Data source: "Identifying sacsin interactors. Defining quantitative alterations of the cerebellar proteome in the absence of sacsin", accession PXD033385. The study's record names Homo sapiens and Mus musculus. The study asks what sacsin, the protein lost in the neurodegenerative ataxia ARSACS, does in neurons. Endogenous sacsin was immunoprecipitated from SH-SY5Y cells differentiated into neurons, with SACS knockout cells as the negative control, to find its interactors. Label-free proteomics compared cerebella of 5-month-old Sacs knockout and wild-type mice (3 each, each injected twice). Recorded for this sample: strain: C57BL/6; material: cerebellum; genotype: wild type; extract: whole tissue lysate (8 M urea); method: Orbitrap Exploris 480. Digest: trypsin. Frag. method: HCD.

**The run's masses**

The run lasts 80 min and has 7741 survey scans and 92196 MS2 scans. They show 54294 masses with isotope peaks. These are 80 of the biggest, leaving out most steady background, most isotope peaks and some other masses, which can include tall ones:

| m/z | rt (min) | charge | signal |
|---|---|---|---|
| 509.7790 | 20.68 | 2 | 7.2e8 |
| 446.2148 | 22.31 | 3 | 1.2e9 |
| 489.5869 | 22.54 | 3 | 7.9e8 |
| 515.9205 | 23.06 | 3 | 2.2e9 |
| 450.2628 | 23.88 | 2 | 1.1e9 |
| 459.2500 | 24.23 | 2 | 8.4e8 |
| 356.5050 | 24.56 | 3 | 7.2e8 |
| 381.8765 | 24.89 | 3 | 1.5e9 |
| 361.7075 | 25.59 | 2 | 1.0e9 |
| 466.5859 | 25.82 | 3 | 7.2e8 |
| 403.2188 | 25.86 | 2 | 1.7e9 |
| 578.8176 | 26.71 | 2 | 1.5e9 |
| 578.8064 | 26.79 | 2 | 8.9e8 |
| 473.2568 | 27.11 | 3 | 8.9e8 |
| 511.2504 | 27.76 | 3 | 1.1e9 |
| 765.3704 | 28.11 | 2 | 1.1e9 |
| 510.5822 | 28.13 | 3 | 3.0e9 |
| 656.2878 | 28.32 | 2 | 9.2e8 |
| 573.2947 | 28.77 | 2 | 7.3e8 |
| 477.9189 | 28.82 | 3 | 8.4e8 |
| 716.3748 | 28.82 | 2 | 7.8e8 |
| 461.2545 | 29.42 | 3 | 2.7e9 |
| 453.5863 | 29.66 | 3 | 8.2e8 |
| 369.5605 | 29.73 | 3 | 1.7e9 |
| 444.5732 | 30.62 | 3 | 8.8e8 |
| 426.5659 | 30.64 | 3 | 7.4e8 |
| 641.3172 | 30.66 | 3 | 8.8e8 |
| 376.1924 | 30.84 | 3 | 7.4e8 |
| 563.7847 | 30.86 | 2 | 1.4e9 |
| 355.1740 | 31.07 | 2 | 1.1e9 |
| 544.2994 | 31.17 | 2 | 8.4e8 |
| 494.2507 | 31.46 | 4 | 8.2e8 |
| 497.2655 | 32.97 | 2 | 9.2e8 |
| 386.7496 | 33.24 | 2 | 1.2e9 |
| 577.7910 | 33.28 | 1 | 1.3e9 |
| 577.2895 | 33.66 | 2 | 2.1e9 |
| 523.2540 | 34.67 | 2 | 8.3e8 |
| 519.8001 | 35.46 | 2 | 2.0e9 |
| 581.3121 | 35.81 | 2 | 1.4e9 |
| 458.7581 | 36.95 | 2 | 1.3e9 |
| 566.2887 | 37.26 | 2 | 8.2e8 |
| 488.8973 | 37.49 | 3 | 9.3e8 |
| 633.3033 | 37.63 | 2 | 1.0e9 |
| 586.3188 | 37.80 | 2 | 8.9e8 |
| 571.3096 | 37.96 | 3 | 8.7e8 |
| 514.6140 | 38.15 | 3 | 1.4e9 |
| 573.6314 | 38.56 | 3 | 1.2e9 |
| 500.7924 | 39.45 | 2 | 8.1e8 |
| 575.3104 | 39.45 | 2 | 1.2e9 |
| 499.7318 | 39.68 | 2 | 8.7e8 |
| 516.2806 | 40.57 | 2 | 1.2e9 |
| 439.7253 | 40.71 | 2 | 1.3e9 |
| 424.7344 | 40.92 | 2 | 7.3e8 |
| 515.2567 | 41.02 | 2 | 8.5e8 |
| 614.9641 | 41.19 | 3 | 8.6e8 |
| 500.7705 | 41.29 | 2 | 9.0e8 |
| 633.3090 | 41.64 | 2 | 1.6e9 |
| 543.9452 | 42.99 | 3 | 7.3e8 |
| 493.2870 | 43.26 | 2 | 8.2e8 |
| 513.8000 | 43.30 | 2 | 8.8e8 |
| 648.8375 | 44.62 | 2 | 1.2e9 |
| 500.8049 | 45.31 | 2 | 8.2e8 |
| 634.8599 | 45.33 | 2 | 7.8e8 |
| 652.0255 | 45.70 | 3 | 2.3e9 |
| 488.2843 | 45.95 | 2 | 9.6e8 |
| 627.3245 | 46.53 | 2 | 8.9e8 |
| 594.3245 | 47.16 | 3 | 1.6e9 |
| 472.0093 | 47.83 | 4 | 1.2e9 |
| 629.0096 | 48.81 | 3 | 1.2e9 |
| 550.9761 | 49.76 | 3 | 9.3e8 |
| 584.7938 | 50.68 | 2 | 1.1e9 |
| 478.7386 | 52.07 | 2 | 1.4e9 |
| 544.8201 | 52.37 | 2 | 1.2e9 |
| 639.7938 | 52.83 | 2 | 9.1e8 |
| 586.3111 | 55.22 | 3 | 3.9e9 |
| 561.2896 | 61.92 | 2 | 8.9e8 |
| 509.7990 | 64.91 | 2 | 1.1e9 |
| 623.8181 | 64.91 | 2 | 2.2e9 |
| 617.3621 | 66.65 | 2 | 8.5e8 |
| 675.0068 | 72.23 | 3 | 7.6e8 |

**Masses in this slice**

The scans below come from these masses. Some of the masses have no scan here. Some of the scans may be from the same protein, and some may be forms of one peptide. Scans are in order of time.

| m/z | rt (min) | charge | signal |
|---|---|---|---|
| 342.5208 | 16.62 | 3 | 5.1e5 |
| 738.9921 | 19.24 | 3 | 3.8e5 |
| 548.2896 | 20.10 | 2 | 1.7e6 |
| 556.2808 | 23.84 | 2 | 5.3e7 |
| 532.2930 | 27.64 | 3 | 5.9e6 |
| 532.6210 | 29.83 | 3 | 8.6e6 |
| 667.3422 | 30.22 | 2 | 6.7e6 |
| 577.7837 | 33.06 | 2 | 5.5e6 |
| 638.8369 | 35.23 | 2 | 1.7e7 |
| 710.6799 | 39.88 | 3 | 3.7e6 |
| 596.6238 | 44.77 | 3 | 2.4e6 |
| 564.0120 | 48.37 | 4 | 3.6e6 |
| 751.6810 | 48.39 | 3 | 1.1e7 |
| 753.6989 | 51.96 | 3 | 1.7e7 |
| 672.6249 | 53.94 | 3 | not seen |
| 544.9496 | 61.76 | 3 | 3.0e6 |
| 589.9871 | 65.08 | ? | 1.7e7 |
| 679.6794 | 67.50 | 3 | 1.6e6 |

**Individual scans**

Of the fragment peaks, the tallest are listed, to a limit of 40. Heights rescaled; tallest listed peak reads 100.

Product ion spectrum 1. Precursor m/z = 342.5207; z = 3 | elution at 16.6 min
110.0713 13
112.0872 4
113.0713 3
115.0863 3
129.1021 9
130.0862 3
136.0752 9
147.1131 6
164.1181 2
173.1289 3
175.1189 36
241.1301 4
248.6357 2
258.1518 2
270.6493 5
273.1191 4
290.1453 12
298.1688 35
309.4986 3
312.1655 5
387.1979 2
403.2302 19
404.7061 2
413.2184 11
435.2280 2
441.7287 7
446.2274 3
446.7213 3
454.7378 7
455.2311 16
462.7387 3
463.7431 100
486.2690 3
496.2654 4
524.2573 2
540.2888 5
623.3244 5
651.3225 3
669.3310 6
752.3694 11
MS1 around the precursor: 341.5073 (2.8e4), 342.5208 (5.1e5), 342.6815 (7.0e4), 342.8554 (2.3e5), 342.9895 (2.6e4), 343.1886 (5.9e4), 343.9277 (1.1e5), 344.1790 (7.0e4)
Peptide: VTREHLDR
Probability: 0.99
Other candidates: none
Ion assignments:
y1: 175.12
y2: 290.15
y3: 403.23
y4: 540.29
y4++: 270.65
y5: 669.33
y6++: 413.22
y7++: 463.74
y7+++: 309.50
b4: 486.27
b5: 623.32
b5++: 312.17
y2-NH3: 273.12
y5-H2O: 651.32
y6-NH3++: 404.71
y7-H2O++: 454.74
y7-NH3++: 455.23
a2: 173.13
internal TRE: 387.20
internal TREH: 524.26
imm H: 110.07
imm R-NH3: 112.09

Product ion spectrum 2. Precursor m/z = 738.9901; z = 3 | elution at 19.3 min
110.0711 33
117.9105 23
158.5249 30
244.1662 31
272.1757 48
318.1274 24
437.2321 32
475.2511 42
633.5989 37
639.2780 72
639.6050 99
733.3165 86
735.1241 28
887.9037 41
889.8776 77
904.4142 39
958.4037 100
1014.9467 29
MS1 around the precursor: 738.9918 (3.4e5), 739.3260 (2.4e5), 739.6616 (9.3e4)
Peptide: WLHSGRGDDASEEGQN[+0.9840]GSSPK
Probability: 0.90
Other candidates: none
Ion assignments:
y2: 244.17
y5: 475.25
y9: 904.41
y18++: 889.88
y19++: 958.40
y19+++: 639.28
y20++: 1014.95
b3: 437.23
a2: 272.18
prec-NH3+++: 733.32
imm H: 110.07

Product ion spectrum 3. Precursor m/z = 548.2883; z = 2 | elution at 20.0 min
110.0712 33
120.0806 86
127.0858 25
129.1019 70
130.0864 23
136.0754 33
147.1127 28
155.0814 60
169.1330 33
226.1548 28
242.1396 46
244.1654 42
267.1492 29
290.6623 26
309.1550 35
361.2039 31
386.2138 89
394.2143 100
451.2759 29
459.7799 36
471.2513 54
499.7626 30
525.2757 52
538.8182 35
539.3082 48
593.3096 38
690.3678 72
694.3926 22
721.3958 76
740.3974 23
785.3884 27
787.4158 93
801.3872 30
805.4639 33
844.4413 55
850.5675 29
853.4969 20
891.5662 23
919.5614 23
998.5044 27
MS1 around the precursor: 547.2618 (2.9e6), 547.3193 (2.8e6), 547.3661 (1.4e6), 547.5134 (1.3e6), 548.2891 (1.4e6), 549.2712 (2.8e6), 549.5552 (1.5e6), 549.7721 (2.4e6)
Peptide: PGPGPPPPHSR
Probability: 0.99
Other candidates: none
Ion assignments:
y5: 593.31
y6: 690.37
y7: 787.42
y7++: 394.21
y8: 844.44
y9++: 471.25
y10++: 499.76
b2: 155.08
b4: 309.16
a2: 127.09
imm H: 110.07

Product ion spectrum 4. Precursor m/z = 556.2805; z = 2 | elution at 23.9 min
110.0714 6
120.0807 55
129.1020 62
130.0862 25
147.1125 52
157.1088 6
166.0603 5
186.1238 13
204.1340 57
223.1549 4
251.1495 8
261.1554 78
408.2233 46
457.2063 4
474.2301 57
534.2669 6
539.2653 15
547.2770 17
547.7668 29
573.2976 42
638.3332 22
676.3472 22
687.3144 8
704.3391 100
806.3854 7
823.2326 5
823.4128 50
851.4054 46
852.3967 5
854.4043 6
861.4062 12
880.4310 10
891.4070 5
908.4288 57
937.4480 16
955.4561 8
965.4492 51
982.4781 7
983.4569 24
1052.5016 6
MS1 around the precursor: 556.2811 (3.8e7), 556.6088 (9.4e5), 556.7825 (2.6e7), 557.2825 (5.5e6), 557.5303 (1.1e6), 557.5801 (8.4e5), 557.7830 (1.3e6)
Peptide: RTTDVMFGGK
Probability: 0.99
Other candidates: none
Ion assignments:
y1: 147.11
y2: 204.13
y3: 261.16
y4: 408.22
y5: 539.27
y6: 638.33
y8: 854.40
y9: 955.46
b4: 474.23
b5: 573.30
b6: 704.34
b7: 851.41
b8: 908.43
b9: 965.45
y1-H2O: 129.10
y1-NH3: 130.09
y2-H2O: 186.12
y9-H2O: 937.45
b4-NH3: 457.21
b6-NH3: 687.31
b8-NH3: 891.41
a6: 676.35
a7: 823.41
a8: 880.43
prec-H2O++: 547.28
prec-NH3++: 547.77
imm F: 120.08

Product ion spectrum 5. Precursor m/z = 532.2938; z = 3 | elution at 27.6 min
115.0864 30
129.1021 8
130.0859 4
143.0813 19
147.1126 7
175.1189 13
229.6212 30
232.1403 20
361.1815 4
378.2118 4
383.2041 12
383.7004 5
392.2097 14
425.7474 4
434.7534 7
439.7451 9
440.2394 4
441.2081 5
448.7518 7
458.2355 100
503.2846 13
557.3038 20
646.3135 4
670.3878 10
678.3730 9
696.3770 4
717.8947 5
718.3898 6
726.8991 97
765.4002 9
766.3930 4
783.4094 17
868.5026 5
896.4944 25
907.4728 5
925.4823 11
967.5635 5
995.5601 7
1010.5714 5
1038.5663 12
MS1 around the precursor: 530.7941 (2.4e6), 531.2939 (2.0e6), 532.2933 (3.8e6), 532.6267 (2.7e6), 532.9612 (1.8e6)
Peptide: AAPLRTGNGSLVPEGR
Probability: 0.99
Other candidates: none
Ion assignments:
y1: 175.12
y2: 232.14
y3: 361.18
y4: 458.24
y4++: 229.62
y5: 557.30
y6: 670.39
y13++: 678.37
y14++: 726.90
b2: 143.08
b10: 925.48
b11: 1038.57
y4-NH3: 441.21
y14-H2O++: 717.89
y14-NH3++: 718.39
b10-H2O: 907.47
a2: 115.09
a11: 1010.57

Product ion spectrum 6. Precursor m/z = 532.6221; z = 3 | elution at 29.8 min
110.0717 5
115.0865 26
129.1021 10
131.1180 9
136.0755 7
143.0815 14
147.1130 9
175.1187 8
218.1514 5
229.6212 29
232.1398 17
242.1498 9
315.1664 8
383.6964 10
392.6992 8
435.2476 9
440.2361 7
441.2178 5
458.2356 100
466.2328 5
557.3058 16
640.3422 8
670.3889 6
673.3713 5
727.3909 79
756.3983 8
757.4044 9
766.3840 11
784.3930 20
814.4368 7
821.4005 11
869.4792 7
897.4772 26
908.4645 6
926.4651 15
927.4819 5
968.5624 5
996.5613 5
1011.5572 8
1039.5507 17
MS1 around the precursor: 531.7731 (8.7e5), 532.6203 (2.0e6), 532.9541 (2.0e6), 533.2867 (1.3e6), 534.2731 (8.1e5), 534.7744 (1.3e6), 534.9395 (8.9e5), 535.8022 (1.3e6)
Compared with scan 5, this peptide measures about 0.98 Da heavier. Recurring here: scan 5's b2, y1, y2, y4, y4++, y5 and y6. Moved by the same mass, divided by the ion's charge: scan 5's b10 to 926.47, b11 to 1039.55, y14++ to 727.39.
Peptide: AAPLRTGN[+0.9840]GSLVPEGR
Probability: 0.85
Other candidates: none
Ion assignments:
y1: 175.12
y2: 232.14
y4: 458.24
y4++: 229.62
y5: 557.31
y6: 670.39
y8: 814.44
y14++: 727.39
b2: 143.08
b10: 926.47
b11: 1039.55
b10-H2O: 908.46
a2: 115.09
a11: 1011.56
internal PLRTGN[+0.9840]: 640.34

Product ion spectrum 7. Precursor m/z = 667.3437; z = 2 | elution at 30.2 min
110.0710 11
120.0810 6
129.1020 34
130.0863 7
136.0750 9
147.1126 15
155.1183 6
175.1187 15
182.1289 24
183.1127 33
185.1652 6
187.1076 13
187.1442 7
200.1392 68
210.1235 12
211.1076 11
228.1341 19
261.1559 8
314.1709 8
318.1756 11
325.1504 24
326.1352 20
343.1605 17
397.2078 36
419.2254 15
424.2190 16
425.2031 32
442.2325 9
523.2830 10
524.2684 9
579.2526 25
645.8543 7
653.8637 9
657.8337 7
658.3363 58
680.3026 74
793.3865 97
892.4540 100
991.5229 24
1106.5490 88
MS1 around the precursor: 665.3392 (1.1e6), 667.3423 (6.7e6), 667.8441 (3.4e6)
Peptide: QVDVVITC[+57.0215]TGNK
Probability: 0.99
Other candidates: none
Ion assignments:
y1: 147.11
y2: 261.16
y3: 318.18
y4: 419.23
y5: 579.25
y6: 680.30
y7: 793.39
y8: 892.45
y9: 991.52
y10: 1106.55
b2: 228.13
b3: 343.16
b4: 442.23
y1-H2O: 129.10
y1-NH3: 130.09
b2-H2O: 210.12
b2-NH3: 211.11
b3-H2O: 325.15
b3-NH3: 326.14
b4-H2O: 424.22
b4-NH3: 425.20
b5-H2O: 523.28
b5-NH3: 524.27
a2: 200.14
prec-H2O++: 658.34
internal VDV: 314.17

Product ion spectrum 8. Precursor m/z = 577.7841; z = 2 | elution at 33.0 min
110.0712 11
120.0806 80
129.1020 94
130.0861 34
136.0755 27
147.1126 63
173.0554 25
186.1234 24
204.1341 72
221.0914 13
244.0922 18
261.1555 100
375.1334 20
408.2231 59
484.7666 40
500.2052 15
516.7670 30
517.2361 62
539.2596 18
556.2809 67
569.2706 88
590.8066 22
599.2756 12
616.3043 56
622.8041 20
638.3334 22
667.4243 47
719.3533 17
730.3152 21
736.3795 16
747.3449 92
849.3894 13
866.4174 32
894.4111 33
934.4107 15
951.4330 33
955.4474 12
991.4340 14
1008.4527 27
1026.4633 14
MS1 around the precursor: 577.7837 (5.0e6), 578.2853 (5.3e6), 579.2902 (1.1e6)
Relative to scan 4, the neutral mass is about 43.01 Da heavier. Shared peaks include scan 4's y1, y2, y3, y4, y5, y6 and y9. Shifted by that mass: that scan's b4 to 517.24, b5 to 616.30, b6 to 747.34, b7 to 894.41, b8 to 951.43.
Peptide: [+43.0058]-RTTDVMFGGK
Probability: 0.90
Other candidates: none
Ion assignments:
y1: 147.11
y2: 204.13
y3: 261.16
y4: 408.22
y5: 539.26
y6: 638.33
y9: 955.45
b4: 517.24
b5: 616.30
b6: 747.34
b7: 894.41
b8: 951.43
b9: 1008.45
y1-H2O: 129.10
y1-NH3: 130.09
y2-H2O: 186.12
b4-NH3: 500.21
b5-NH3: 599.28
b6-NH3: 730.32
b8-NH3: 934.41
b9-NH3: 991.43
a6: 719.35
a7: 866.42
prec-NH3++: 569.27
imm F: 120.08

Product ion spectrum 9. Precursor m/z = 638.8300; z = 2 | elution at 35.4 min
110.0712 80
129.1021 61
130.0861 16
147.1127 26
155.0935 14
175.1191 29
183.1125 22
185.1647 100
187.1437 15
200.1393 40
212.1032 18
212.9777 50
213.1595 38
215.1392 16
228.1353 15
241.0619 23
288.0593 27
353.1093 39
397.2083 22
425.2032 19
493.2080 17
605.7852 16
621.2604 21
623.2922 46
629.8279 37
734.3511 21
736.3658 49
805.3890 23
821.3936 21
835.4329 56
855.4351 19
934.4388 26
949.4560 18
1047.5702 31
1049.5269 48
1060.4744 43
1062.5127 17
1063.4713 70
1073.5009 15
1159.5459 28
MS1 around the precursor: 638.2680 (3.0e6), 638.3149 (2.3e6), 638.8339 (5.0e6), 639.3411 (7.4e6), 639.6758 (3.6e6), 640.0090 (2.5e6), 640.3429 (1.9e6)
Relative to scan 7, this peptide measures about 57.03 Da lighter. Recurring here: scan 7's b2 and y1. Shifted by that mass: scan 7's y7 to 736.37, y8 to 835.43, y10 to 1049.53.
Peptide: QVDVVITCTGNK
Probability: 0.90
Other candidates: none
Ion assignments:
y1: 147.11
y7: 736.37
y8: 835.43
y10: 1049.53
b2: 228.14
y1-H2O: 129.10
y1-NH3: 130.09
b4-NH3: 425.20
a2: 200.14
prec-H2O++: 629.83

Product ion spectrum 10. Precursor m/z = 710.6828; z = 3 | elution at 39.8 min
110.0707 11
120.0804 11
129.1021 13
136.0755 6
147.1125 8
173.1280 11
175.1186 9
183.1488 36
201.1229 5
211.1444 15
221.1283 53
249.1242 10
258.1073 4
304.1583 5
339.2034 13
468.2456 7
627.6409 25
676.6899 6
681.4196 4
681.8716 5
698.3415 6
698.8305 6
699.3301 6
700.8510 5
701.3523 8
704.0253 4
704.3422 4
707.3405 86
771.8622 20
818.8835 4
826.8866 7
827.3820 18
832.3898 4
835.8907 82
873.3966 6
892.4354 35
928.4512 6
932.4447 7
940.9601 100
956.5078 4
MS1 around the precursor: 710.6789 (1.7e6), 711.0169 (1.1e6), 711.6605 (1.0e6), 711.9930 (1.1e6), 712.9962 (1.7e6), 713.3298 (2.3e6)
Peptide: TFPIQEPPSRSYYGETTR picked at isotope +1
Probability: 0.90
Other candidates: none
Ion assignments:
y1: 175.12
y12++: 707.34
y13++: 771.86
y14++: 835.89
y15++: 892.44
y16++: 940.96
y16+++: 627.64
b2: 249.12
y12-NH3++: 698.83
y14-H2O++: 826.89
y14-NH3++: 827.38
y16-NH3++: 932.44
b6-NH3: 699.33
a2: 221.13
prec-H2O+++: 704.34
internal PI-CO: 183.15
internal PI: 211.14
internal QE: 258.11
internal PIQ: 339.20
internal PIQE: 468.25
imm F: 120.08
imm Y: 136.08

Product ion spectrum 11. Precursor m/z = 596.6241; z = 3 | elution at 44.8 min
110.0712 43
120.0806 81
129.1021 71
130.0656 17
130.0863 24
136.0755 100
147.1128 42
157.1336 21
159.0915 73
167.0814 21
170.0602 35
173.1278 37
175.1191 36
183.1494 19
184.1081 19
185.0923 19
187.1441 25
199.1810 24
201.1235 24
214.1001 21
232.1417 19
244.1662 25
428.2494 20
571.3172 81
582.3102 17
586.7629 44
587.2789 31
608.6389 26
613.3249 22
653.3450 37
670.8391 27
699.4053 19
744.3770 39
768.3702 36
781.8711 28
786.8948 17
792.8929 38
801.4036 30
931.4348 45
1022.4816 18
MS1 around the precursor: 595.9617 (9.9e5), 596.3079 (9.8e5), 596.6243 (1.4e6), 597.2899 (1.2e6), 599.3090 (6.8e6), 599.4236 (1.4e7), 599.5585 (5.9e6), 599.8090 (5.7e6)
Peptide: WNFDFQNHKPLEGR
Probability: 0.99
Other candidates: none
Ion assignments:
y1: 175.12
y2: 232.14
y5: 571.32
y6: 699.41
y10++: 613.32
y11++: 670.84
y12++: 744.38
y13++: 801.40
y13-NH3++: 792.89
imm H: 110.07
imm F: 120.08
imm W: 159.09

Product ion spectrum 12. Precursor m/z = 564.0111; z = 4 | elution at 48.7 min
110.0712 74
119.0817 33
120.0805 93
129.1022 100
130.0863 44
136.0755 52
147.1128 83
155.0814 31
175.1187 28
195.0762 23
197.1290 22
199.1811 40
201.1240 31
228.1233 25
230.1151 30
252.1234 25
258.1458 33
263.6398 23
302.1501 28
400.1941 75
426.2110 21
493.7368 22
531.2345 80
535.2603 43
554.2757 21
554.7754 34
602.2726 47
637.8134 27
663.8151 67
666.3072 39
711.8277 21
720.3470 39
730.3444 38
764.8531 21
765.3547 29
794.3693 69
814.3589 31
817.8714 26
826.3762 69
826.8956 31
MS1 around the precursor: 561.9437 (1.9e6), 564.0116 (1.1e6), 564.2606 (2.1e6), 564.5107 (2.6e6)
Peptide: ERNMAPDLRQDFNMMEQK
Probability: 0.90
Other candidates: none
Ion assignments:
y1: 147.11
y4: 535.26
y11++: 720.35
y13++: 826.38
b3: 400.19
b4: 531.23
b5: 602.27
b7: 814.36
b11++: 663.82
b13++: 794.37
y1-H2O: 129.10
y1-NH3: 130.09
y2-NH3: 258.15
y11-NH3++: 711.83
y13-NH3++: 817.87
imm F: 120.08

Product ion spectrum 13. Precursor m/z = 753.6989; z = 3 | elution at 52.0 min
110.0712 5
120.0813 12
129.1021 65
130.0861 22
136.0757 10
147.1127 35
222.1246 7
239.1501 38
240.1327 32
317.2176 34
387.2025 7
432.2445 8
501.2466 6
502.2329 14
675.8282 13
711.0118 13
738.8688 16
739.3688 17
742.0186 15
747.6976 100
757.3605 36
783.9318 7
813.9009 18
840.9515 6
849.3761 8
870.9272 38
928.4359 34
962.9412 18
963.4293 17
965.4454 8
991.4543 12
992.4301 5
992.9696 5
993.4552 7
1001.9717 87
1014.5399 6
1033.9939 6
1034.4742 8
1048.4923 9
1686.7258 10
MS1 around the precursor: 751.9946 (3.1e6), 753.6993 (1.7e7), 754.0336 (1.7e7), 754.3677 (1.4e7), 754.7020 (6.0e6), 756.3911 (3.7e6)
Peptide: QKFDNLYC[+57.0215]C[+57.0215]RESILDGLK
Probability: 0.99
Other candidates: none
Ion assignments:
y1: 147.11
y3: 317.22
y4: 432.24
y11++: 675.83
y12++: 757.36
y13++: 813.90
y14++: 870.93
y15++: 928.44
y16++: 1001.97
y17+++: 711.01
y1-H2O: 129.10
y1-NH3: 130.09
y16-H2O++: 992.97
y16-NH3++: 993.46
b2-H2O: 239.15
b2-NH3: 240.13
b3-NH3: 387.20
b4-H2O: 501.25
b4-NH3: 502.23
b13-NH3++: 849.38
b15-H2O++: 962.94
b15-NH3++: 963.43
b16-H2O++: 991.45
prec-H2O+++: 747.70
imm F: 120.08
imm Y: 136.08

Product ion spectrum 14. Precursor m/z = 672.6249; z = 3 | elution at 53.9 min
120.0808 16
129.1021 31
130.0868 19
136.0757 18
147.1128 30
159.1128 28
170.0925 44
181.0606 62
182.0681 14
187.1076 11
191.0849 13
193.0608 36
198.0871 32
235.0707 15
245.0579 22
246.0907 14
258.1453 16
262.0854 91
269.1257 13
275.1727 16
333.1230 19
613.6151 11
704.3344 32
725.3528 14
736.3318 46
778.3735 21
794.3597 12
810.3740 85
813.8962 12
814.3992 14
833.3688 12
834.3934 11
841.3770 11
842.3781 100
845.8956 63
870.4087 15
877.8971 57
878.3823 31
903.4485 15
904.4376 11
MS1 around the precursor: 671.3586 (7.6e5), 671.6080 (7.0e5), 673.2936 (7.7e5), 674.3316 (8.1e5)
Peptide: NM[+15.9949]APDLRQDFNM[+31.9898]MEQK
Probability: 0.25
Other candidates: NM[+15.9949]APDLRQDFNMM[+31.9898]EQK, 0.15
Positional isomers that this scan does not fully resolve.
Ion assignments, taking the likeliest candidate:
y1: 147.11
y2: 275.17
y11++: 736.33
y13++: 842.38
y14++: 877.90
b2: 262.09
b3: 333.12
y1-H2O: 129.10
y1-NH3: 130.09
y2-NH3: 258.15
y13-H2O++: 833.37
b2-CH4SO: 198.09
b2-NH3: 245.06
b3-CH4SO: 269.13
imm F: 120.08

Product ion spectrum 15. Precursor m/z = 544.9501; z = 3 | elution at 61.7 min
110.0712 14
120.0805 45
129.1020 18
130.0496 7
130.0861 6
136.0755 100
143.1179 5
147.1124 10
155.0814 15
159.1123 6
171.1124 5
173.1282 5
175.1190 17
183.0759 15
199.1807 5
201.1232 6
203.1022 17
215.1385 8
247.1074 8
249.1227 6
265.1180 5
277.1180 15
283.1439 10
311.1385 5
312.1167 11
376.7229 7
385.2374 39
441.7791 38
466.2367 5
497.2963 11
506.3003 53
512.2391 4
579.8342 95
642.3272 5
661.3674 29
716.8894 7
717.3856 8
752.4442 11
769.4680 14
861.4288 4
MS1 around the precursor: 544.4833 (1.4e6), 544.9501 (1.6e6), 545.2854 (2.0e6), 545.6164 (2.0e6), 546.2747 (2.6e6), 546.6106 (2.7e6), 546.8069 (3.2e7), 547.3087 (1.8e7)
Peptide: [-18.0106]-EAEYFELPELVRR
Probability: 0.70
Other candidates: none
Ion assignments:
y1: 175.12
y6: 769.47
y6++: 385.24
y7++: 441.78
y8++: 506.30
y9++: 579.83
y10++: 661.37
b2: 183.08
b3: 312.12
y6-NH3: 752.44
y6-NH3++: 376.72
y8-H2O++: 497.30
a2: 155.08
internal FE-CO: 249.12
internal FE: 277.12
internal YF-CO: 283.14
internal YF: 311.14
imm F: 120.08
imm Y: 136.08

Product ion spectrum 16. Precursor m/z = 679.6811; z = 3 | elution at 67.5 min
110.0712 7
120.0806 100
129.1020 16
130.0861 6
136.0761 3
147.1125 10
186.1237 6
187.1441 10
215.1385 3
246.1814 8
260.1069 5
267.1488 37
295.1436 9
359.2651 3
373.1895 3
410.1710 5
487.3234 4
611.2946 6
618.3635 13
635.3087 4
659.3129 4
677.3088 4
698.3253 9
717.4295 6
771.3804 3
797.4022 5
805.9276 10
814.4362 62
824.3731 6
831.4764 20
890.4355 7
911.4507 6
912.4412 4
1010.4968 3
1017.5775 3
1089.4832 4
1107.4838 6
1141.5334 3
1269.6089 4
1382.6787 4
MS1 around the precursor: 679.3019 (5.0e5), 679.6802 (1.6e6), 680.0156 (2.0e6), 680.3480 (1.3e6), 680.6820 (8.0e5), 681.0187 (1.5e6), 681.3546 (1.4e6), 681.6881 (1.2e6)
Peptide: FFDPRMPESVNVMQIVK
Probability: 0.99
Other candidates: none
Ion assignments:
y1: 147.11
y2: 246.18
y3: 359.27
y4: 487.32
y5: 618.36
y6: 717.43
y7: 831.48
y9: 1017.58
y14++: 814.44
b2: 295.14
b3: 410.17
b9: 1107.48
y1-H2O: 129.10
y1-NH3: 130.09
y14-NH3++: 805.93
b9-H2O: 1089.48
a2: 267.15
internal MQ: 260.11
internal MQI: 373.19
internal PRMPE: 611.29
internal PRMPES: 698.33
imm F: 120.08

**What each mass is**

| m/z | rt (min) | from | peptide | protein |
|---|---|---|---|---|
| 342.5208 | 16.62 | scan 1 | VTREHLDR | Ahcyl1 (or a close relative) |
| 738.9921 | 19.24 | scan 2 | WLHSGRGDDASEEGQN[+0.9840]GSSPK | Add1 |
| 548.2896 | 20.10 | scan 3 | PGPGPPPPHSR | Kctd12 |
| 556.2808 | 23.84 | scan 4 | RTTDVMFGGK | Ahcyl1 |
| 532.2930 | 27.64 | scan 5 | AAPLRTGNGSLVPEGR | Camk2g |
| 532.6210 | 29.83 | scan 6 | AAPLRTGN[+0.9840]GSLVPEGR | Camk2g |
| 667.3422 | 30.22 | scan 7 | QVDVVITC[+57.0215]TGNK | Ahcyl1 |
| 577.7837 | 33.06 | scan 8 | [+43.0058]-RTTDVMFGGK | Ahcyl1 |
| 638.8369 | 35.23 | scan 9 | QVDVVITCTGNK | Ahcyl1 |
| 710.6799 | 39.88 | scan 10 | TFPIQEPPSRSYYGETTR picked at isotope +1 | Ajm1 |
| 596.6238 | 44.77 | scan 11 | WNFDFQNHKPLEGR | Cdkn1b |
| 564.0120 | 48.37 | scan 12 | ERNMAPDLRQDFNMMEQK | Add1 |
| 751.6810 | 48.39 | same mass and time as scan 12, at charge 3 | ERNMAPDLRQDFNMMEQK | Add1 |
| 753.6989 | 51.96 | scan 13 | QKFDNLYC[+57.0215]C[+57.0215]RESILDGLK | Ahcyl1 (or a close relative) |
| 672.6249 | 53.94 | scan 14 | NM[+15.9949]APDLRQDFNM[+31.9898]MEQK (only a guess) | Add1, if the peptide is right |
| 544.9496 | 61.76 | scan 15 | [-18.0106]-EAEYFELPELVRR (uncertain) | Kctd12, if the peptide is right |
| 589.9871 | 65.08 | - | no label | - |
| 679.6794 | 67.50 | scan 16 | FFDPRMPESVNVMQIVK | Rptor |

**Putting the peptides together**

- Scans 1, 4, 7, 8, 9 and 13: 4 peptides of S-adenosylhomocysteine hydrolase-like protein 1 (Ahcyl1, Q80SW1). These scans cover residues 285-312, 366-377 and 380-387 of its 530 residues. 2 of the peptides could also come from a close relative.
- Scans 2 and 12: 2 peptides of Alpha-adducin (Add1, Q9QYC0). These scans cover residues 38-55 and 447-467 of its 735 residues. Scan 14 may belong here too.